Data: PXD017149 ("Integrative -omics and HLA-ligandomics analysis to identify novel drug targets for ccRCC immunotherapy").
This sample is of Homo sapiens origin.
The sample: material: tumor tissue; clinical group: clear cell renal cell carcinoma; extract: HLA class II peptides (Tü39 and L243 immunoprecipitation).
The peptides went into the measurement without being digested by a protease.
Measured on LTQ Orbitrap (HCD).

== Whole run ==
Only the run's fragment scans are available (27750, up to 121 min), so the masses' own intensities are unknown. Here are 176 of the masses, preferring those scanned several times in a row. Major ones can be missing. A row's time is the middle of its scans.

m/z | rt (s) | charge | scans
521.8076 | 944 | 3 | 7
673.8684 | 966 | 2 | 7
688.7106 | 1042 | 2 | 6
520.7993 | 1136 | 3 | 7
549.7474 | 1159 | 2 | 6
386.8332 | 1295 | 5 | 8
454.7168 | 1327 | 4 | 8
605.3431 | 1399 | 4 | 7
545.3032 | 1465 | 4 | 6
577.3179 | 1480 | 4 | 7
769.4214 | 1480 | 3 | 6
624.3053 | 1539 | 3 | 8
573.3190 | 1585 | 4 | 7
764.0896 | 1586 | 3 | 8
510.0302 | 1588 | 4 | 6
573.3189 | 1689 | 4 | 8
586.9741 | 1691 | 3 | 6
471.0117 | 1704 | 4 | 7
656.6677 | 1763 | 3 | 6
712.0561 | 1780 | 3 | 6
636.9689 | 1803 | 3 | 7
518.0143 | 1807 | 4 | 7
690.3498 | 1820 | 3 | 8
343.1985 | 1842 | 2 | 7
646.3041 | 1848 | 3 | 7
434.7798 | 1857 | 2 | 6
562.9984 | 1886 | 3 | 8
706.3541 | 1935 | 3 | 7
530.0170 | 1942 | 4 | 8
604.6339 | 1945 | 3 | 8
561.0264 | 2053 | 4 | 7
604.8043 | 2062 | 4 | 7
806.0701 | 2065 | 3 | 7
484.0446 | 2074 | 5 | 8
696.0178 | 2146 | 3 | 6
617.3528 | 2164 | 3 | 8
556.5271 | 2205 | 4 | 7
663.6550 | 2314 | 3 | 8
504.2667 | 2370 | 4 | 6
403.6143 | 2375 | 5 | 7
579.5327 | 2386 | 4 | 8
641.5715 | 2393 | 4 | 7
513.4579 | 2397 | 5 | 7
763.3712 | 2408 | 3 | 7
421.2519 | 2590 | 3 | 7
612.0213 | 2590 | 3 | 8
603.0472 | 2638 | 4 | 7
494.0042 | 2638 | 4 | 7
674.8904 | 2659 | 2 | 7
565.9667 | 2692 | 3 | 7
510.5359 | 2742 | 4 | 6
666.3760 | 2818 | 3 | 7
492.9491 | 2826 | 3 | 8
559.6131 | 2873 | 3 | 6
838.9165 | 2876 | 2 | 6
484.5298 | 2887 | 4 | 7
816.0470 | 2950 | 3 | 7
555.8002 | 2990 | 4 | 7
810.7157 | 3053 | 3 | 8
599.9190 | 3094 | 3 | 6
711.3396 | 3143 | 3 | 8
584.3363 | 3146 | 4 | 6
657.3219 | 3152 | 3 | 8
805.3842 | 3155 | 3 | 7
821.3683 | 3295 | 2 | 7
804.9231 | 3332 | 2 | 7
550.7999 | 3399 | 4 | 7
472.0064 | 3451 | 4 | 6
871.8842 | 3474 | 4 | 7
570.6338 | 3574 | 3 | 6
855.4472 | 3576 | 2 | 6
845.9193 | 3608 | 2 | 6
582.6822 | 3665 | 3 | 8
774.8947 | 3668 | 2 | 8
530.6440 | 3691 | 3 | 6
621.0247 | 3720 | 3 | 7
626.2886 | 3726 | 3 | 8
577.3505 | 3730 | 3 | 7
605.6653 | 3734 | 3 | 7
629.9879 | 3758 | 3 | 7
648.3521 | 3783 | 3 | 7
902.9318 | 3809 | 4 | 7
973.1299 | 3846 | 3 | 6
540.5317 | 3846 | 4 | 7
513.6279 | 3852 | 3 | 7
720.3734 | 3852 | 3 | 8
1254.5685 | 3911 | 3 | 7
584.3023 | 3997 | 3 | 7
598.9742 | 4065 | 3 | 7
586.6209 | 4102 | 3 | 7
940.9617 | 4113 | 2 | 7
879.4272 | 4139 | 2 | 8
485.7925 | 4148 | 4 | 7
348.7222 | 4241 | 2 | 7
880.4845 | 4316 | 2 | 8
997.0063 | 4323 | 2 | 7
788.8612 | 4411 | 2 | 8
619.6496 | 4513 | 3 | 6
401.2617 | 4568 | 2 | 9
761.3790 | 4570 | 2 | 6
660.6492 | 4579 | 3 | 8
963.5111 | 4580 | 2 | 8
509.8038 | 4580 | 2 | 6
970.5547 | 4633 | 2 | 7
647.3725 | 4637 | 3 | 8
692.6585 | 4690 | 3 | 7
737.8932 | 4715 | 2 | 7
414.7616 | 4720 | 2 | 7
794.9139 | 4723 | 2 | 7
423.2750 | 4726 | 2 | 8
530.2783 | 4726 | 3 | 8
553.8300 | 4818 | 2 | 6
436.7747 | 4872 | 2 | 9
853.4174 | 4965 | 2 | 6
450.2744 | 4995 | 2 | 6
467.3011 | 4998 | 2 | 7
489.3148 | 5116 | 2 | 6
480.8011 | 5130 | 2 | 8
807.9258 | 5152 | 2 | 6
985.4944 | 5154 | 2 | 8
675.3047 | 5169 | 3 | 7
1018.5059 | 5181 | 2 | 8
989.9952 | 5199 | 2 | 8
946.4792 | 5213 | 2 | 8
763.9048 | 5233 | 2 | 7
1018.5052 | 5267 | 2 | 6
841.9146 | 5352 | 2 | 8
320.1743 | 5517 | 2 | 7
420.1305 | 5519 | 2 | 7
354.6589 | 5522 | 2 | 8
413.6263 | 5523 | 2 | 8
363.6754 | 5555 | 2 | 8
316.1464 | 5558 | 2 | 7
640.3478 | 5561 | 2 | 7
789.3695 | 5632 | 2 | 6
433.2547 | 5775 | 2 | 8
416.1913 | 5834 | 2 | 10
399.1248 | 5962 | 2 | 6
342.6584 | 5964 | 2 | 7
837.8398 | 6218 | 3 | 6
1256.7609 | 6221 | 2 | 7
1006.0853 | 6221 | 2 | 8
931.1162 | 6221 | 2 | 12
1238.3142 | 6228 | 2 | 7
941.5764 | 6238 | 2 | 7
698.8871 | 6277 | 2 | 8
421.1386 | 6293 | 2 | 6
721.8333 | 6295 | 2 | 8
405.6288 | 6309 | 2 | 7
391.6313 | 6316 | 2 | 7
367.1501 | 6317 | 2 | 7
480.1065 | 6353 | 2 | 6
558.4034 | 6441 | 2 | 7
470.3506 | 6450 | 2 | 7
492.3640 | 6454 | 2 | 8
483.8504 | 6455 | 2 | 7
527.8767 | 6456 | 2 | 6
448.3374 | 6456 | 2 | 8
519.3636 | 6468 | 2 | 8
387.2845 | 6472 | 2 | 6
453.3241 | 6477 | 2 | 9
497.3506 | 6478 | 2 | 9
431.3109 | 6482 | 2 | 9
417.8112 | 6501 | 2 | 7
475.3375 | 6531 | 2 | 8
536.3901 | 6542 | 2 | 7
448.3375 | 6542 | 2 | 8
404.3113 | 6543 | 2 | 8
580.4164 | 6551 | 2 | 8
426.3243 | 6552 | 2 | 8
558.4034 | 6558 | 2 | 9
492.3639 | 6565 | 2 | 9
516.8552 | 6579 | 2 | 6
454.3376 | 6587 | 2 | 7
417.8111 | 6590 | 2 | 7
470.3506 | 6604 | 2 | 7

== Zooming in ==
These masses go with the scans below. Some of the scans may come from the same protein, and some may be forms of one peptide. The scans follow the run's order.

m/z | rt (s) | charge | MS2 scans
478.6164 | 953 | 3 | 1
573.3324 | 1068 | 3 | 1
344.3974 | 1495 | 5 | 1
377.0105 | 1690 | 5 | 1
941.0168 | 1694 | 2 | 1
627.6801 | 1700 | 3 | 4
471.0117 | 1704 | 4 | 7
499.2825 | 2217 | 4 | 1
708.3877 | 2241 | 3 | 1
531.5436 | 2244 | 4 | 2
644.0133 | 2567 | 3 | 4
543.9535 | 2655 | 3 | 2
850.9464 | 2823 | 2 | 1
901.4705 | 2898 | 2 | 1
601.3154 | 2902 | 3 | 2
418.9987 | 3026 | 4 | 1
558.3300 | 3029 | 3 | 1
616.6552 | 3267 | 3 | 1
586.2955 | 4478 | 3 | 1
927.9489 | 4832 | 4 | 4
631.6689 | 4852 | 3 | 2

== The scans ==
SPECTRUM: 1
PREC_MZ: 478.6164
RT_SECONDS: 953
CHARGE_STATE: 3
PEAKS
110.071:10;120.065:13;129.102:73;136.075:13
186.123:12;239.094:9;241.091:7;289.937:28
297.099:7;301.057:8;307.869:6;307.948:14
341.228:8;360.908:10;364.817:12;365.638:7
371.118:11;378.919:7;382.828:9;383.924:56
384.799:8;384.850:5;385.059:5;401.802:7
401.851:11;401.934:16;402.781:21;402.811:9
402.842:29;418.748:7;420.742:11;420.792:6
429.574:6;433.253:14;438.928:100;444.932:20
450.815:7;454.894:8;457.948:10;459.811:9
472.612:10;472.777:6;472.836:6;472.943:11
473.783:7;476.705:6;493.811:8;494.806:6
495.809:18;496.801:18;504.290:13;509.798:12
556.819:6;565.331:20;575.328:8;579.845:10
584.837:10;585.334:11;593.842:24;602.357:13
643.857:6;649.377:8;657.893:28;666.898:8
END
Annotated peaks: y(1) = 120.065, immonium Y = 136.075, b(3) = 341.228, prec-H2O^3 = 472.612, prec-NH3^3 = 472.943, b(4) = 504.290, b(10)-NH3^2 = 556.819, b(10)^2 = 565.331, b(5) = 575.328, b(11)-H2O^2 = 584.837, b(11)-NH3^2 = 585.334, b(11)^2 = 593.842, b(12)-NH3^2 = 649.377, b(12)^2 = 657.893
Candidate sequences:
1. RALYAQARAKGKT (very strong)
From: Inter-alpha-trypsin inhibitor heavy chain H2 (ITIH2, P19823)

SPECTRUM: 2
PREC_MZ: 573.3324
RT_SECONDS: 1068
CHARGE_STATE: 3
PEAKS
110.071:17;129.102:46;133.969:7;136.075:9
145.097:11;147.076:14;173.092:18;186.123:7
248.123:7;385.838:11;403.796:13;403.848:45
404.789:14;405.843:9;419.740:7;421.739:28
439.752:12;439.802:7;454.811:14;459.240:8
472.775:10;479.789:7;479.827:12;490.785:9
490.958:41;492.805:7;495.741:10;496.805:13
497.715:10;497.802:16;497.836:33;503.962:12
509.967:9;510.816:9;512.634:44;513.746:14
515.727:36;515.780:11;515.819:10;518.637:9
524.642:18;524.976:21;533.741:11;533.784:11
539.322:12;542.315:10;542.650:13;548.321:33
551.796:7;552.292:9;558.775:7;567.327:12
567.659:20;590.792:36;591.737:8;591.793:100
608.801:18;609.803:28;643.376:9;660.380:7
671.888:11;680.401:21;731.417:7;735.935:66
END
Annotated peaks: a(2) = 129.102, immonium Y = 136.075, y(2) = 147.076, y(3) = 248.123, prec-H2O^3 = 567.327, prec-NH3^3 = 567.659, b(12)^2 = 643.376, b(6) = 660.380, b(13)^2 = 671.888, b(7) = 731.417, b(14)^2 = 735.935
Candidate sequences:
1. VGRALYAQARAKGKTAG (strong)
From: Inter-alpha-trypsin inhibitor heavy chain H2 (ITIH2, P19823)

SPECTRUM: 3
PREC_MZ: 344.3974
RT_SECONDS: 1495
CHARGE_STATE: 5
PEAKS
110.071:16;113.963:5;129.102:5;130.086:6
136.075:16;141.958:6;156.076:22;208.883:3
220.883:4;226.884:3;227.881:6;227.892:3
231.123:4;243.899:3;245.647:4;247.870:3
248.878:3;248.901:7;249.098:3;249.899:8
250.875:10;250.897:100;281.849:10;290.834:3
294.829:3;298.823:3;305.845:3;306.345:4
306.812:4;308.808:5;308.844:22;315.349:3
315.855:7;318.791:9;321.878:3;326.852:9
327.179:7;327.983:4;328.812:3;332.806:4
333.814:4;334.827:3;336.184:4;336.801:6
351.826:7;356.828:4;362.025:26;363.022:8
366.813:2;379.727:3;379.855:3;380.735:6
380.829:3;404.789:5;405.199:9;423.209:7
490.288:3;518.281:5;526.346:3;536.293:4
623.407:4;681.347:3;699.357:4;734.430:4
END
Annotated peaks: immonium H = 110.071, immonium Y = 136.075, y(1) = 156.076, b(2)-H2O = 249.098, b(3)-H2O = 405.199, b(3) = 423.209, b(4)-H2O = 518.281, b(4) = 536.293, b(5)-H2O = 681.347, b(5) = 699.357
Candidate sequences:
1. EHRIYLQPGRLAKH (strong)
From: Inter-alpha-trypsin inhibitor heavy chain H2 (ITIH2, P19823)

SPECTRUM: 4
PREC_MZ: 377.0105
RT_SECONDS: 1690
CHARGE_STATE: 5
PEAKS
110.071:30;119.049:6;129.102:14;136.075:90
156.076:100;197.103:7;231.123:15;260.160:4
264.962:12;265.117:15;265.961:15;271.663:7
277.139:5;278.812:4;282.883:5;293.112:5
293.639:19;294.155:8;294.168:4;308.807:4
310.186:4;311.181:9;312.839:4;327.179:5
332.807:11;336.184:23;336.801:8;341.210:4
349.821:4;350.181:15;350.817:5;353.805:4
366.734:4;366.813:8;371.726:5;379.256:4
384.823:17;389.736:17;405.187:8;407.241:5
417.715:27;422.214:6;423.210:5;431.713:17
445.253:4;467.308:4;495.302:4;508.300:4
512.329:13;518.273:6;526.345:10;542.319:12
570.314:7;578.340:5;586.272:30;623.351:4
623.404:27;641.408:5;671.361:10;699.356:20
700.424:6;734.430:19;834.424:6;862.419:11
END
Against scan 3, this peptide measures about 163.07 Da heavier. Shared peaks include scan 3's y(1). Moved by the same mass: scan 3's b(3) to 586.272 (b(4) here), b(4) to 699.356 (b(5) here), b(5) to 862.419 (b(6) here).
Annotated peaks: immonium H = 110.071, immonium Y = 136.075, y(1) = 156.076, y(7)^3 = 260.160, a(2) = 265.117, b(2) = 293.112, b(4)^2 = 293.639, internal-HR = 294.168, internal-PGR = 311.181, y(6)^2 = 341.210, b(5)^2 = 350.181, y(7)^2 = 389.736, internal-EHR = 423.210, b(6)^2 = 431.713, y(8)-NH3^2 = 445.253, internal-PGRLA = 495.302, internal-HRIY = 570.314, b(4) = 586.272, a(5) = 671.361, b(5) = 699.356, a(6) = 834.424, b(6) = 862.419
Candidate sequences:
1. YEHRIYLQPGRLAKH (very strong)
From: Inter-alpha-trypsin inhibitor heavy chain H2 (ITIH2, P19823)

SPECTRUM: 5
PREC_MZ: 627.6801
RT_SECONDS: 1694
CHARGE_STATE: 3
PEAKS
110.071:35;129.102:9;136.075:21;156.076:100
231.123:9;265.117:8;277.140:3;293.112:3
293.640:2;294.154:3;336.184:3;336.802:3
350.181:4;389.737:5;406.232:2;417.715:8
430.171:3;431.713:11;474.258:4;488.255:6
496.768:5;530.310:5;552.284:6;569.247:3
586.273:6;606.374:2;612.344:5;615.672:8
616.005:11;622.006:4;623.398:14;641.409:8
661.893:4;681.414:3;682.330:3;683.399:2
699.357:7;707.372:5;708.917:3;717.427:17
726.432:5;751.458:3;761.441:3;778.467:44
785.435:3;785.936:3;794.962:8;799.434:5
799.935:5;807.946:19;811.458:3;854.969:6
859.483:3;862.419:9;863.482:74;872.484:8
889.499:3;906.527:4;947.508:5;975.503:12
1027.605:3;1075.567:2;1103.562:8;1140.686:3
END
Same neutral mass as scan 4, at another charge and at about the same time. The peaks in common include that scan's b(4), b(4)^2, b(5), b(5)^2, b(6), b(6)^2, y(1) and y(7)^2.
Annotated peaks: immonium H = 110.071, immonium Y = 136.075, y(1) = 156.076, a(2) = 265.117, b(2) = 293.112, b(4)^2 = 293.640, b(5)^2 = 350.181, y(7)^2 = 389.737, b(3) = 430.171, b(6)^2 = 431.713, b(7)^2 = 488.255, y(13)^3 = 530.310, b(8)^2 = 552.284, b(4)-NH3 = 569.247, b(4) = 586.273, prec-NH3^3 = 622.006, internal-PGRLAK = 623.398, y(6) = 681.414, b(5)-NH3 = 682.330, b(5) = 699.357, b(11)^2 = 707.372, y(12)^2 = 726.432, y(7)-NH3 = 761.441, y(7) = 778.467, y(13)^2 = 794.962, b(13)^2 = 799.434, b(13)^2 iso1 = 799.935, b(14)-NH3^2 = 854.969, y(14)^2 = 859.483, b(6) = 862.419, b(14)^2 = 863.482, y(8)-NH3 = 889.499, y(8) = 906.527, a(7) = 947.508, b(7) = 975.503, a(8) = 1075.567, b(8) = 1103.562
Candidate sequences:
1. YEHRIYLQPGRLAKH (very strong)
From: Inter-alpha-trypsin inhibitor heavy chain H2 (ITIH2, P19823)

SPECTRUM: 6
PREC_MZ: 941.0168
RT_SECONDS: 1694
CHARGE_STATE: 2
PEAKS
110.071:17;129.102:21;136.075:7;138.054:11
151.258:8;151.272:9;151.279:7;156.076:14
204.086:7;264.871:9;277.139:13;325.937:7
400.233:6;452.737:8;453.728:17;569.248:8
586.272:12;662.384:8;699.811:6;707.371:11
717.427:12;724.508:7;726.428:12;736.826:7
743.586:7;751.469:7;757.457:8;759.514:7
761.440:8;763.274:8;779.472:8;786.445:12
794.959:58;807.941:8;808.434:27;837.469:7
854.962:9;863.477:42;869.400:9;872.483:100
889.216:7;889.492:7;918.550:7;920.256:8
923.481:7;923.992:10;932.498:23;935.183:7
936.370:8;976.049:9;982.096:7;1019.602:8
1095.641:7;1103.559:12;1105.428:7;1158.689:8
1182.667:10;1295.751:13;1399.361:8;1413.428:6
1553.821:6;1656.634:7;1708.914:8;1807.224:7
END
Same neutral mass as scan 5, at another charge and at about the same time. Shared peaks include scan 5's b(4), b(8), b(11)^2, b(14)^2, y(1), y(12)^2 and y(13)^2.
Annotated peaks: immonium H = 110.071, immonium Y = 136.075, y(1) = 156.076, b(4)-NH3 = 569.248, b(4) = 586.272, b(11)^2 = 707.371, y(12)^2 = 726.428, y(7)-NH3 = 761.440, y(13)-NH3^2 = 786.445, y(13)^2 = 794.959, b(14)-NH3^2 = 854.962, b(14)^2 = 863.477, y(8)-NH3 = 889.492, prec-NH3^2 = 932.498, y(9) = 1019.602, b(8) = 1103.559, y(10) = 1182.667, y(11) = 1295.751, b(14)-NH3 = 1708.914
Candidate sequences:
1. YEHRIYLQPGRLAKH (very strong)
From: Inter-alpha-trypsin inhibitor heavy chain H2 (ITIH2, P19823)

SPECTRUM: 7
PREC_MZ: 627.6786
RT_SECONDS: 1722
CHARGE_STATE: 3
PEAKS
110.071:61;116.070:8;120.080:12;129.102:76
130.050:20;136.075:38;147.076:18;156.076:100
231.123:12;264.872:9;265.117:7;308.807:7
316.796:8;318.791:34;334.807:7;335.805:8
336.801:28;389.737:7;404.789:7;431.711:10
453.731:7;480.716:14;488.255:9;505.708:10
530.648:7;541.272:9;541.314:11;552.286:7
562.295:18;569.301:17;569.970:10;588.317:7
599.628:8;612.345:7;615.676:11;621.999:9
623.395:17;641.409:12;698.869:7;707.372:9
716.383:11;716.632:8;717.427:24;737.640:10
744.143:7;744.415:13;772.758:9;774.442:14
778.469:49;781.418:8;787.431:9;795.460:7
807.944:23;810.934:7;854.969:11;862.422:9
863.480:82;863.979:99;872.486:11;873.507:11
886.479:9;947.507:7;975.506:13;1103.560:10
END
The same neutral mass as scan 4, in a different charge state. Recurring here: that scan's b(6), b(6)^2, y(1) and y(7)^2.
Annotated peaks: immonium H = 110.071, immonium Y = 136.075, y(1) = 156.076, a(2) = 265.117, y(7)^2 = 389.737, b(6)^2 = 431.711, b(7)^2 = 488.255, b(8)^2 = 552.286, prec-NH3^3 = 621.999, internal-PGRLAK = 623.395, b(11)^2 = 707.372, y(7) = 778.469, b(14)-NH3^2 = 854.969, b(6) = 862.422, b(14)^2 = 863.480, b(14)^2 iso1 = 863.979, a(7) = 947.507, b(7) = 975.506, b(8) = 1103.560
Candidate sequences:
1. YEHRIYLQPGRLAKH (strong)
From: Inter-alpha-trypsin inhibitor heavy chain H2 (ITIH2, P19823)

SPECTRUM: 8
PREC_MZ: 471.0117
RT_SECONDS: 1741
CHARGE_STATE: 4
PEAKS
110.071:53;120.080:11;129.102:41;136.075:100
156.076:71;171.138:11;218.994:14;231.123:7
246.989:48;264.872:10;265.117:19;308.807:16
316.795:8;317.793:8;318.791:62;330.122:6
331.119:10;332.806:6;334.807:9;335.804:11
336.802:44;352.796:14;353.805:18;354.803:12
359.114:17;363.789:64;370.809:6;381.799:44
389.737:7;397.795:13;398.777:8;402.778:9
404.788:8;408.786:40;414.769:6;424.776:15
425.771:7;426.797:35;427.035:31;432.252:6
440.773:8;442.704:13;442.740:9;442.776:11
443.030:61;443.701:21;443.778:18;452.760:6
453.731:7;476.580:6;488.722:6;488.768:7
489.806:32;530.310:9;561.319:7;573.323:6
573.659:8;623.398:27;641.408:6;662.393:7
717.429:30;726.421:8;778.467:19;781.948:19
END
Same neutral mass as scan 5, in a different charge state. Shared peaks include scan 5's y(1), y(7), y(7)^2 and y(13)^3.
Annotated peaks: immonium H = 110.071, immonium Y = 136.075, y(1) = 156.076, a(2) = 265.117, y(7)^2 = 389.737, y(13)^3 = 530.310, y(14)^3 = 573.323, y(14)^3 iso1 = 573.659, internal-PGRLAK = 623.398, y(7) = 778.467
Candidate sequences:
1. YEHRIYLQPGRLAKH (strong)
From: Inter-alpha-trypsin inhibitor heavy chain H2 (ITIH2, P19823)

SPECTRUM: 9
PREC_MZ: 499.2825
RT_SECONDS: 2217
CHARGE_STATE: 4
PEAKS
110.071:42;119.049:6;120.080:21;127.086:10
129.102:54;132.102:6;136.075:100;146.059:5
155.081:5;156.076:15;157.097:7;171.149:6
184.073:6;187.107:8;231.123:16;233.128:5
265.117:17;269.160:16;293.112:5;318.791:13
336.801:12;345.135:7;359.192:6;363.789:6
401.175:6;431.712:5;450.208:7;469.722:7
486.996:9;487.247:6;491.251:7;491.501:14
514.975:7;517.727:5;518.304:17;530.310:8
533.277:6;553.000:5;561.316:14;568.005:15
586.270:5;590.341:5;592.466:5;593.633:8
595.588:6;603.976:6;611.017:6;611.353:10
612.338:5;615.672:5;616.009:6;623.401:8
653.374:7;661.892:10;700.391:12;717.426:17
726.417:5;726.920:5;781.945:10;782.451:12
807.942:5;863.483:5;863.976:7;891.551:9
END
Against scan 6, this peptide measures about 113.08 Da heavier. Shared peaks include that scan's b(4) and b(14)^2. Moved by the same mass: that scan's y(1) to 269.160 (y(2) here).
Annotated peaks: immonium H = 110.071, y(1) = 132.102, immonium Y = 136.075, a(2) = 265.117, y(2) = 269.160, b(2) = 293.112, b(6)^2 = 431.712, y(14)^3 = 568.005, b(4) = 586.270, y(15)^3 = 611.017, y(15)^3 iso1 = 611.353, internal-PGRLAK = 623.401, b(14)^2 = 863.483, y(8) = 891.551
Candidate sequences:
1. YEHRIYLQPGRLAKHL (strong)
From: Inter-alpha-trypsin inhibitor heavy chain H2 (ITIH2, P19823)

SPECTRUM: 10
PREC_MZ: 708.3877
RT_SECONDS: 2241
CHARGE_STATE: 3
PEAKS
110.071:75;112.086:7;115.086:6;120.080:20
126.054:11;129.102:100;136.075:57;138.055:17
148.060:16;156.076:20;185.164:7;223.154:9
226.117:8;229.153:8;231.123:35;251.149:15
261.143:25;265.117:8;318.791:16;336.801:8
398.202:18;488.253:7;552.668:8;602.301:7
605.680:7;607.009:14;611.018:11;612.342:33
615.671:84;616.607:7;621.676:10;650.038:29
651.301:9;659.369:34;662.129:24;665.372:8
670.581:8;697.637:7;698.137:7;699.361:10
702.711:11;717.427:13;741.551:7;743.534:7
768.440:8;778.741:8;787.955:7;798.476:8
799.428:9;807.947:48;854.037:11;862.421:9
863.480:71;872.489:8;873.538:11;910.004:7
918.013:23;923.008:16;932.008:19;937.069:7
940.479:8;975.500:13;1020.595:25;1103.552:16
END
Compared with scan 9, this peptide measures about 129.04 Da heavier. The peaks in common include that scan's b(14)^2. Moved by the same mass, divided by the ion's charge: that scan's y(1) to 261.143 (y(2) here), y(2) to 398.202 (y(3) here), y(8) to 1020.595 (y(9) here), y(14)^3 to 611.018 (y(15)^3 here).
Annotated peaks: immonium H = 110.071, immonium R-NH3 = 112.086, immonium Y = 136.075, y(1) = 148.060, y(2) = 261.143, a(2) = 265.117, y(3) = 398.202, b(7)^2 = 488.253, y(15)^3 = 611.018, b(5) = 699.361, prec-NH3^3 = 702.711, b(13)^2 = 799.428, b(6) = 862.421, b(14)^2 = 863.480, b(15)-H2O^2 = 923.008, b(15)^2 = 932.008, b(7) = 975.500, y(9) = 1020.595, b(8) = 1103.552
Candidate sequences:
1. YEHRIYLQPGRLAKHLE (very strong)
From: Inter-alpha-trypsin inhibitor heavy chain H2 (ITIH2, P19823)

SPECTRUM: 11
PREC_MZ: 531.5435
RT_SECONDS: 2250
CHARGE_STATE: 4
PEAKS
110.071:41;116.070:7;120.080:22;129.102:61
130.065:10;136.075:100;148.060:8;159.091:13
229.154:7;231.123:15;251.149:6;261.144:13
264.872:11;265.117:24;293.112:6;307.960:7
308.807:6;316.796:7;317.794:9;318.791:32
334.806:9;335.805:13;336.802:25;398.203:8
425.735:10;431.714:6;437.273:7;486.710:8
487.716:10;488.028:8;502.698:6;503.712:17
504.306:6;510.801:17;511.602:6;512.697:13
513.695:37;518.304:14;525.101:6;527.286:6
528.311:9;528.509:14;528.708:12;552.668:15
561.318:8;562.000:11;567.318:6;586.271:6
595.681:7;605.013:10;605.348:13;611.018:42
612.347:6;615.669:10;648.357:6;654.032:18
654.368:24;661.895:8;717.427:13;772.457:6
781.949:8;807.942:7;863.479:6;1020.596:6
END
The same neutral mass as scan 10, at another charge and at about the same time. The peaks in common include scan 10's b(14)^2, y(1), y(2), y(3), y(9) and y(15)^3.
Annotated peaks: immonium H = 110.071, immonium Y = 136.075, y(1) = 148.060, y(2) = 261.144, a(2) = 265.117, b(2) = 293.112, y(3) = 398.203, b(6)^2 = 431.714, y(9)^2 = 510.801, prec-NH3^4 = 527.286, b(4) = 586.271, y(15)^3 = 611.018, y(16)^3 = 654.032, y(16)^3 iso1 = 654.368, b(14)^2 = 863.479, y(9) = 1020.596
Candidate sequences:
1. YEHRIYLQPGRLAKHLE (very strong)
From: Inter-alpha-trypsin inhibitor heavy chain H2 (ITIH2, P19823)

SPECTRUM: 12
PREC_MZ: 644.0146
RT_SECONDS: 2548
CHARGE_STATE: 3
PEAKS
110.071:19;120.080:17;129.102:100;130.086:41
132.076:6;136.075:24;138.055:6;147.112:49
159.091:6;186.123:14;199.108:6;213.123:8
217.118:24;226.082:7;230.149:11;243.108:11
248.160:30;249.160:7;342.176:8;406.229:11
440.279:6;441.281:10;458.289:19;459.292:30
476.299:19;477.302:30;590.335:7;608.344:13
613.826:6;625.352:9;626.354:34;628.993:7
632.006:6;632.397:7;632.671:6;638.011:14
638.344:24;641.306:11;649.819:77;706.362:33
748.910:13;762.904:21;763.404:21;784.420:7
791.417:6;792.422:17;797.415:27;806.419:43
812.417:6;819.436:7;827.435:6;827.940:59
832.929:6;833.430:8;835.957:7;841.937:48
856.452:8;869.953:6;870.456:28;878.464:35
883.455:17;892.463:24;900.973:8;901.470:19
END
Annotated peaks: y(1)-H2O = 129.102, y(1)-NH3 = 130.086, y(1) = 147.112, immonium W = 159.091, b(2)-NH3 = 226.082, y(2)-H2O = 230.149, b(2) = 243.108, y(2) = 248.160, y(4) = 406.229, y(6) = 632.397, prec-H2O^3 = 638.011, prec-H2O^3 iso1 = 638.344, b(10)-NH3^2 = 641.306, b(10)^2 = 649.819, b(11)^2 = 706.362, b(12)^2 = 762.904, b(12)^2 iso1 = 763.404, b(13)-H2O^2 = 797.415, b(13)^2 = 806.419, b(14)-H2O^2 = 832.929, b(14)-NH3^2 = 833.430, y(14)-NH3^2 = 835.957, b(14)^2 = 841.937, b(15)-H2O^2 = 883.455, b(15)^2 = 892.463
Candidate sequences:
1. NQNIRTWRNDLISATK (strong)
From: Inter-alpha-trypsin inhibitor heavy chain H2 (ITIH2, P19823)

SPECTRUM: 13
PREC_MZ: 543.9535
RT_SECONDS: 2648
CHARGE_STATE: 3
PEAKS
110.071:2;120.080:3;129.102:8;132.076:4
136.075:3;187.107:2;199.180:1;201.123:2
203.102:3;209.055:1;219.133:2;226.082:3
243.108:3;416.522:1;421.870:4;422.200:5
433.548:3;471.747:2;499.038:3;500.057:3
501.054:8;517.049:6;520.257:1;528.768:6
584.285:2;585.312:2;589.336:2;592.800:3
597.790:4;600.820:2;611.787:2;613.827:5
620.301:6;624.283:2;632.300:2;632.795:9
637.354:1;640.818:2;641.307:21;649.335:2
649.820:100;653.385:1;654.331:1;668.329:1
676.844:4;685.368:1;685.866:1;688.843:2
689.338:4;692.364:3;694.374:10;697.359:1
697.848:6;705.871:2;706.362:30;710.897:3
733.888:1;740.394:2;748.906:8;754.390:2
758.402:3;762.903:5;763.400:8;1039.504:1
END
Relative to scan 12, this peptide measures about 300.18 Da lighter. The peaks in common include that scan's b(2), b(10)^2, b(11)^2 and b(12)^2.
Annotated peaks: y(2)-H2O = 201.123, y(2) = 219.133, b(2)-NH3 = 226.082, b(2) = 243.108, y(10)^2 = 637.354, b(10)-H2O^2 = 640.818, b(10)-NH3^2 = 641.307, b(10)^2 = 649.820, y(11)-H2O^2 = 685.368, y(11)-NH3^2 = 685.866, y(11)^2 = 694.374, b(11)-H2O^2 = 697.359, b(11)-NH3^2 = 697.848, b(11)^2 = 706.362, b(12)-NH3^2 = 754.390, y(12)^2 = 758.402, b(12)^2 = 762.903, b(12)^2 iso1 = 763.400
Candidate sequences:
1. NQNIRTWRNDLIS (very strong)
From: Inter-alpha-trypsin inhibitor heavy chain H2 (ITIH2, P19823)

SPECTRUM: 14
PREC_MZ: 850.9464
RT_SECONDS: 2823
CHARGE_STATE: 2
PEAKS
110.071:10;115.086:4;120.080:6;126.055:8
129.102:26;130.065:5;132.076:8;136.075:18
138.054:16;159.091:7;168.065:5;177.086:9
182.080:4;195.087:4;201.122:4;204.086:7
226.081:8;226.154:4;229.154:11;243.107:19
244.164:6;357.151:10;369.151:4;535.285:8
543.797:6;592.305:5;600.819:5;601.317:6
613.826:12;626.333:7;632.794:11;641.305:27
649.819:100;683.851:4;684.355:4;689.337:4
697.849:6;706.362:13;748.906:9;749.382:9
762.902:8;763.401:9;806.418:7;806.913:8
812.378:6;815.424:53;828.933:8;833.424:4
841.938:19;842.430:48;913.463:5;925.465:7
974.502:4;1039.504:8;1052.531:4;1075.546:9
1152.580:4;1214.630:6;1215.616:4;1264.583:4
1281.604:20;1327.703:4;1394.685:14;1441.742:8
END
Relative to scan 13, this peptide measures about 71.04 Da heavier. Recurring here: that scan's b(2), b(10)^2, b(11)^2 and b(12)^2.
Annotated peaks: immonium W = 159.091, y(2) = 177.086, internal-IS = 201.122, b(2)-NH3 = 226.081, b(2) = 243.107, b(3) = 357.151, b(8)^2 = 535.285, b(9)^2 = 592.305, b(5) = 626.333, b(10)-NH3^2 = 641.305, b(10)^2 = 649.819, b(11)-NH3^2 = 697.849, b(11)^2 = 706.362, b(12)^2 = 762.902, b(12)^2 iso1 = 763.401, b(13)^2 = 806.418, b(13)^2 iso1 = 806.913, prec-H2O^2 = 841.938, prec-NH3^2 = 842.430, b(7) = 913.463, y(8) = 974.502, b(8)-NH3 = 1052.531, y(9) = 1075.546, y(10)-NH3 = 1214.630, b(10)-NH3 = 1281.604, y(11)-NH3 = 1327.703, b(11)-NH3 = 1394.685, y(12)-NH3 = 1441.742
Candidate sequences:
1. NQNIRTWRNDLISA (very strong)
From: Inter-alpha-trypsin inhibitor heavy chain H2 (ITIH2, P19823)

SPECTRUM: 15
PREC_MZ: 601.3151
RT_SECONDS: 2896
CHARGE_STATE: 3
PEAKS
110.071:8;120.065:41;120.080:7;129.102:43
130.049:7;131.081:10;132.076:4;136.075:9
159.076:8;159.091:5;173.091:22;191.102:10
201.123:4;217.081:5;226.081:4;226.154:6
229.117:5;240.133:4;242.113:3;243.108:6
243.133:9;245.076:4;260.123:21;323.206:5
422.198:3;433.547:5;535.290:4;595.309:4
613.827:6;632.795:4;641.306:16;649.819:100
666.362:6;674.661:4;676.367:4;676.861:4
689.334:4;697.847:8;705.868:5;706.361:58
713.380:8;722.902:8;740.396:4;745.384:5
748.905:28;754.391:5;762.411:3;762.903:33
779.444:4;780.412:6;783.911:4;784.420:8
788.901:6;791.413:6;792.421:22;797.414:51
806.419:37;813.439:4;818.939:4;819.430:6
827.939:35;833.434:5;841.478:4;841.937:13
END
Compared with scan 14, this peptide measures about 101.05 Da heavier. Recurring here: that scan's b(2), b(10)^2, b(11)^2, b(12)^2 and b(13)^2.
Annotated peaks: y(1) = 120.065, internal-SA-CO = 131.081, internal-SA = 159.076, immonium W = 159.091, y(2)-H2O = 173.091, y(2) = 191.102, internal-IS = 201.123, b(2)-NH3 = 226.081, internal-DL = 229.117, b(2) = 243.108, y(3)-H2O = 260.123, prec-H2O^3 = 595.309, b(10)-NH3^2 = 641.306, b(10)^2 = 649.819, b(11)-NH3^2 = 697.847, b(11)^2 = 706.361, b(12)-NH3^2 = 754.391, b(12)^2 = 762.903, y(13)^2 = 780.412, b(13)-H2O^2 = 797.414, b(13)^2 = 806.419, b(14)^2 = 841.937
Candidate sequences:
1. NQNIRTWRNDLISAT (very strong)
From: Inter-alpha-trypsin inhibitor heavy chain H2 (ITIH2, P19823)

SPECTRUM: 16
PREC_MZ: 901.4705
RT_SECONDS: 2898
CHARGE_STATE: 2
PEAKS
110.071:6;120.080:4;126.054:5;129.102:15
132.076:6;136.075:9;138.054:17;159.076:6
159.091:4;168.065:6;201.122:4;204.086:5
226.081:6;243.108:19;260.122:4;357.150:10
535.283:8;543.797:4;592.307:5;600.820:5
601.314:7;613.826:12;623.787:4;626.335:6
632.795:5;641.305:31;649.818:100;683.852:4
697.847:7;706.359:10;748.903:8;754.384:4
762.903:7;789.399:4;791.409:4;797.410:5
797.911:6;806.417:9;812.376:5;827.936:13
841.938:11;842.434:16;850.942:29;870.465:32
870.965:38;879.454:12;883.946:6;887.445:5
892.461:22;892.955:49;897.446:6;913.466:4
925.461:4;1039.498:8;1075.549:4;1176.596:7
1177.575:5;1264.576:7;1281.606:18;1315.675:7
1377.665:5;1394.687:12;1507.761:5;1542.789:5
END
The same neutral mass as scan 15, in a different charge state and at about the same time. Shared peaks include scan 15's b(2), b(10)^2, b(11)^2, b(12)^2, b(13)^2 and b(14)^2.
Annotated peaks: internal-SA = 159.076, immonium W = 159.091, internal-IS = 201.122, b(2)-NH3 = 226.081, b(2) = 243.108, y(3)-H2O = 260.122, b(3) = 357.150, b(8)^2 = 535.283, b(9)^2 = 592.307, y(6)-H2O = 601.314, b(5) = 626.335, b(10)-NH3^2 = 641.305, b(10)^2 = 649.818, b(11)-NH3^2 = 697.847, b(11)^2 = 706.359, b(12)-NH3^2 = 754.384, b(12)^2 = 762.903, b(13)-H2O^2 = 797.410, b(13)-NH3^2 = 797.911, b(13)^2 = 806.417, b(14)^2 = 841.938, b(14)^2 iso1 = 842.434, prec-H2O^2 = 892.461, prec-NH3^2 = 892.955, b(7) = 913.466, y(9) = 1075.549, y(10) = 1176.596, b(10)-NH3 = 1281.606, y(11)-NH3 = 1315.675, b(11)-NH3 = 1394.687, b(12)-NH3 = 1507.761, y(13)-NH3 = 1542.789
Candidate sequences:
1. NQNIRTWRNDLISAT (very strong)
From: Inter-alpha-trypsin inhibitor heavy chain H2 (ITIH2, P19823)

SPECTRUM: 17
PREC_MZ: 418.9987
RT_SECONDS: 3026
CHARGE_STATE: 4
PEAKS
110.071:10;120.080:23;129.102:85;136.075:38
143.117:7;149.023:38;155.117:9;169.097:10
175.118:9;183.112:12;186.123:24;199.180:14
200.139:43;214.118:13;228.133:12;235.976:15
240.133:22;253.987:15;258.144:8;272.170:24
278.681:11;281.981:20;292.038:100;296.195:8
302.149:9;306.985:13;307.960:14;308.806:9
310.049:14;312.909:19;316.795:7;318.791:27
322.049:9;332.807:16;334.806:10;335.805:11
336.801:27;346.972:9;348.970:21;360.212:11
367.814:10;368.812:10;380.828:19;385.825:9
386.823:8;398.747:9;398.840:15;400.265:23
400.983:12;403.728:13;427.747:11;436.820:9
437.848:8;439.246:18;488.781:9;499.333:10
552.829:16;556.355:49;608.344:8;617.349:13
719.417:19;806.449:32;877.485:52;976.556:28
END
Annotated peaks: immonium Y = 136.075, y(1) = 175.118, y(5)^3 = 186.123, b(2) = 214.118, internal-VAS-H2O = 240.133, internal-VAS = 258.144, y(2) = 272.170, y(5)^2 = 278.681, y(6)^2 = 360.212, b(7)^2 = 398.747, y(3) = 400.265, y(7)^2 = 403.728, y(8)^2 = 439.246, y(9)^2 = 488.781, y(4) = 499.333, y(10)^2 = 552.829, y(5) = 556.355, y(11)-H2O^2 = 608.344, y(11)^2 = 617.349, y(6) = 719.417, y(7) = 806.449, y(8) = 877.485, y(9) = 976.556
Candidate sequences:
1. VNLIEKVASYGVKPR (very strong)
From: Complement factor B (CFB, P00751)

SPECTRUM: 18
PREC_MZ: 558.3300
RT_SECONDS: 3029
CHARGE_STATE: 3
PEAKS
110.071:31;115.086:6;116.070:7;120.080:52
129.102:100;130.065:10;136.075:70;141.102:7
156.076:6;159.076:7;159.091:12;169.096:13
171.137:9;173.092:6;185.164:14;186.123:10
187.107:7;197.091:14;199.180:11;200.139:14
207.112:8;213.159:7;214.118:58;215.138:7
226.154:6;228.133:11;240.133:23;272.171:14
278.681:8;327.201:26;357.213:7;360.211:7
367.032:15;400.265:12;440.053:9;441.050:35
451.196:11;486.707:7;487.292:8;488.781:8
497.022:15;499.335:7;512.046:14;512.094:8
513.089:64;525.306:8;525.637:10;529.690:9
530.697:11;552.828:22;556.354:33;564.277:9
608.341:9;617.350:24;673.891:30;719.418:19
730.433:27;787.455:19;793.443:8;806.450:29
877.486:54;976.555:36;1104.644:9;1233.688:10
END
The same neutral mass as scan 17, in a different charge state and at about the same time. The peaks in common include that scan's y(6), y(6)^2, y(7), y(8), y(9), y(9)^2, y(10)^2 and y(11)^2.
Annotated peaks: immonium Y = 136.075, internal-AS = 159.076, a(2) = 186.123, b(2)-NH3 = 197.091, internal-NL-CO = 200.139, b(2) = 214.118, internal-KP = 226.154, internal-NL = 228.133, y(2) = 272.171, y(5)^2 = 278.681, b(3) = 327.201, internal-EKV = 357.213, y(6)^2 = 360.211, y(3) = 400.265, y(13)^3 = 487.292, y(9)^2 = 488.781, y(4) = 499.335, y(14)^3 = 525.306, y(14)^3 iso1 = 525.637, y(10)^2 = 552.828, y(5) = 556.354, y(11)-H2O^2 = 608.341, y(11)^2 = 617.350, y(12)^2 = 673.891, y(6) = 719.418, y(13)^2 = 730.433, y(14)^2 = 787.455, y(7) = 806.450, y(8) = 877.486, y(9) = 976.555, y(10) = 1104.644, y(11) = 1233.688
Candidate sequences:
1. VNLIEKVASYGVKPR (very strong)
From: Complement factor B (CFB, P00751)

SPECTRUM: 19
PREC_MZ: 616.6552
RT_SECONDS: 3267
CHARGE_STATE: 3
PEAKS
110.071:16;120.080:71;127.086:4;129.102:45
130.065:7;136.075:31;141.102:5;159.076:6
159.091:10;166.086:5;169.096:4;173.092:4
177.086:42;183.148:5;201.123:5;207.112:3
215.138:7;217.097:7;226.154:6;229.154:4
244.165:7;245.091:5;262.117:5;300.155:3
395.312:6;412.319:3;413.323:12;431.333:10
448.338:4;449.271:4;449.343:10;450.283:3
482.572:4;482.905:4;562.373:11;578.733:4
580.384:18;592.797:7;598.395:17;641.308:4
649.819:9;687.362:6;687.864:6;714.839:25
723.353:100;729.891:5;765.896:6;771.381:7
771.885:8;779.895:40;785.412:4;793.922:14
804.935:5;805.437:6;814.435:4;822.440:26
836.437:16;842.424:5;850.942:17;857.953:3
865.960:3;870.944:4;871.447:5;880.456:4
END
Relative to scan 14, the neutral mass is about 147.07 Da heavier. Shared peaks include scan 14's y(2). Shifted by that mass, divided by the ion's charge: scan 14's b(10)^2 to 723.353 (b(11)^2 here), b(11)^2 to 779.895 (b(12)^2 here), b(12)^2 to 836.437 (b(13)^2 here).
Annotated peaks: immonium F = 120.080, y(2)-H2O = 159.076, immonium W = 159.091, y(2) = 177.086, internal-IS = 201.123, b(2)-NH3 = 245.091, b(2) = 262.117, b(11)-NH3^2 = 714.839, b(11)^2 = 723.353, y(12)^2 = 729.891, b(12)-NH3^2 = 771.381, b(12)-NH3^2 iso1 = 771.885, b(12)^2 = 779.895, y(13)-NH3^2 = 785.412, y(13)^2 = 793.922, b(13)^2 = 836.437, y(14)-NH3^2 = 842.424, y(14)^2 = 850.942, b(14)-H2O^2 = 870.944, b(14)-NH3^2 = 871.447
Candidate sequences:
1. FNQNIRTWRNDLISA (strong)
From: Inter-alpha-trypsin inhibitor heavy chain H2 (ITIH2, P19823)

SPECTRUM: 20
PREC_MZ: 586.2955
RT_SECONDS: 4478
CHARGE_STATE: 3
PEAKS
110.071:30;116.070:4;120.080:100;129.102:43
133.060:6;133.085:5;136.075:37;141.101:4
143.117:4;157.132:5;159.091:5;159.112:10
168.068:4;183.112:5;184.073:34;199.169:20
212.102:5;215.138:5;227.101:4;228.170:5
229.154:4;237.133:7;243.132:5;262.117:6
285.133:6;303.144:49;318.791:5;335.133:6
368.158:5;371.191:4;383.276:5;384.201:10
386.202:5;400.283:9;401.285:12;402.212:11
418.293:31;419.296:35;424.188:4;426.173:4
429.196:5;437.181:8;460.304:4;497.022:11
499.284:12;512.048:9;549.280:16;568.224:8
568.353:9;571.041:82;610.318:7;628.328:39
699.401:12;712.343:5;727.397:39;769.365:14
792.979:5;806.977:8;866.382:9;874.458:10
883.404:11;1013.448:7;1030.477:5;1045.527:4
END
Annotated peaks: immonium H = 110.071, b(3)-H2O^2 = 120.080, immonium Y = 136.075, b(2)-NH3 = 183.112, internal-EL-CO = 215.138, internal-VH = 237.133, internal-EL = 243.132, internal-FN = 262.117, y(2)-H2O = 285.133, y(2) = 303.144, internal-NGY = 335.133, internal-GYF = 368.158, internal-AGEL = 371.191, y(3)-H2O = 384.201, b(4) = 386.202, y(3) = 402.212, internal-GELE = 429.196, b(5) = 499.284, y(4) = 549.280, b(6)-H2O = 610.318, b(6) = 628.328, a(7) = 699.401, y(5) = 712.343, b(7) = 727.397, y(6) = 769.365, y(7)-NH3 = 866.382, b(8) = 874.458, y(7) = 883.404, y(8)-NH3 = 1013.448, y(8) = 1030.477, b(10) = 1045.527
Candidate sequences:
1. KAGELEVFNGYFVHF (very strong)
From: Inter-alpha-trypsin inhibitor heavy chain H2 (ITIH2, P19823)

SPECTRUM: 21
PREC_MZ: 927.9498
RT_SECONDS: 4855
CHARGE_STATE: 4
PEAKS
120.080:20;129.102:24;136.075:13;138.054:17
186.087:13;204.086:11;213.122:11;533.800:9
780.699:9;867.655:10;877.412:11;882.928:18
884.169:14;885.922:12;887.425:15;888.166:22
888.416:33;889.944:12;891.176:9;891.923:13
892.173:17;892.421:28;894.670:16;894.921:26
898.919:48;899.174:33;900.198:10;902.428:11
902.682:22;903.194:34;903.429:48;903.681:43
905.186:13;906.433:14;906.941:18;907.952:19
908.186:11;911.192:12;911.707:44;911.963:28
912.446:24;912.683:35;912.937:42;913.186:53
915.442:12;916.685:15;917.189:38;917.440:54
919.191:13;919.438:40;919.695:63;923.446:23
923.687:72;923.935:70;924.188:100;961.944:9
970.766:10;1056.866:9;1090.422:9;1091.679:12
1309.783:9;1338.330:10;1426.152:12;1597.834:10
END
Annotated peaks: no assignments
Candidate sequences: unassigned

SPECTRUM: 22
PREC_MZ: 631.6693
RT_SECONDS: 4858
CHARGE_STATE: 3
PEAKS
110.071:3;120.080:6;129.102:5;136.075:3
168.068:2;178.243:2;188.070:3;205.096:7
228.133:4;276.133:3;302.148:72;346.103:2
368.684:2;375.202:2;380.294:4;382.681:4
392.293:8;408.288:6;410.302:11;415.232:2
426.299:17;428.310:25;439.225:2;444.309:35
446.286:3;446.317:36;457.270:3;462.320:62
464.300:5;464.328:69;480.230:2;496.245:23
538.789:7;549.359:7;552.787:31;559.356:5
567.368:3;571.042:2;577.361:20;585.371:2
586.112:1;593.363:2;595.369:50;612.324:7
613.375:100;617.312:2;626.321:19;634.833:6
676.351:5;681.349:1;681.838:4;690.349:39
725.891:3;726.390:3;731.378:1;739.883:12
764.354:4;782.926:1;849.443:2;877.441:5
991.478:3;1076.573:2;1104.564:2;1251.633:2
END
Annotated peaks: immonium H = 110.071, immonium F = 120.080, y(1) = 205.096, y(2) = 302.148, internal-NLF = 375.202, b(6)^2 = 382.681, y(3) = 415.232, b(7)^2 = 439.225, b(4) = 480.230, b(8)^2 = 496.245, b(9)^2 = 552.787, b(10)-H2O^2 = 617.312, b(10)^2 = 626.321, b(11)-H2O^2 = 681.349, b(11)-NH3^2 = 681.838, b(11)^2 = 690.349, b(12)^2 = 739.883, b(6) = 764.354, a(7) = 849.443, b(7) = 877.441, b(8) = 991.478, a(9) = 1076.573, b(9) = 1104.564, b(10) = 1251.633
Candidate sequences:
1. HARDFHINLFQVLPW (very strong)
From: Complement factor B (CFB, P00751)

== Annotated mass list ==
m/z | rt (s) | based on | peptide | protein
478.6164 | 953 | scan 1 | RALYAQARAKGKT | ITIH2
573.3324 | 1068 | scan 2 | VGRALYAQARAKGKTAG | ITIH2
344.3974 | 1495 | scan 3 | EHRIYLQPGRLAKH | ITIH2
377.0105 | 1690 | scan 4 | YEHRIYLQPGRLAKH | ITIH2
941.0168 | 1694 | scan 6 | YEHRIYLQPGRLAKH | ITIH2
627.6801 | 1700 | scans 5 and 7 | YEHRIYLQPGRLAKH | ITIH2
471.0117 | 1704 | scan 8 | YEHRIYLQPGRLAKH | ITIH2
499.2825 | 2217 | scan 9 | YEHRIYLQPGRLAKHL | ITIH2
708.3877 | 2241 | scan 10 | YEHRIYLQPGRLAKHLE | ITIH2
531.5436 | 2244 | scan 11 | YEHRIYLQPGRLAKHLE | ITIH2
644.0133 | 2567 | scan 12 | NQNIRTWRNDLISATK | ITIH2
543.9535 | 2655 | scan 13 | NQNIRTWRNDLIS | ITIH2
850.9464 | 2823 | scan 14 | NQNIRTWRNDLISA | ITIH2
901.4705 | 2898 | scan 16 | NQNIRTWRNDLISAT | ITIH2
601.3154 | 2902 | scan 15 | NQNIRTWRNDLISAT | ITIH2
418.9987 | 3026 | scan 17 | VNLIEKVASYGVKPR | CFB
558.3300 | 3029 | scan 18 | VNLIEKVASYGVKPR | CFB
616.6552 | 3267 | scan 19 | FNQNIRTWRNDLISA | ITIH2
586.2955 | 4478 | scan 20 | KAGELEVFNGYFVHF | ITIH2
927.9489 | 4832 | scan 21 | unlabelled | -
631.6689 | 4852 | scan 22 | HARDFHINLFQVLPW | CFB

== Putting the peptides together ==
- Scans 1, 2, 3, 4, 5, 6, 7, 8, 9, 10, 11, 12, 13, 14, 15, 16, 19 and 20: 12 peptides of Inter-alpha-trypsin inhibitor heavy chain H2 (ITIH2, P19823). These scans cover residues 137-153, 194-210, 284-298 and 351-367 of its 946 residues.
- Scans 17, 18 and 22: 2 peptides of Complement factor B (CFB, P00751). These scans cover residues 294-308 and 737-751 of its 764 residues.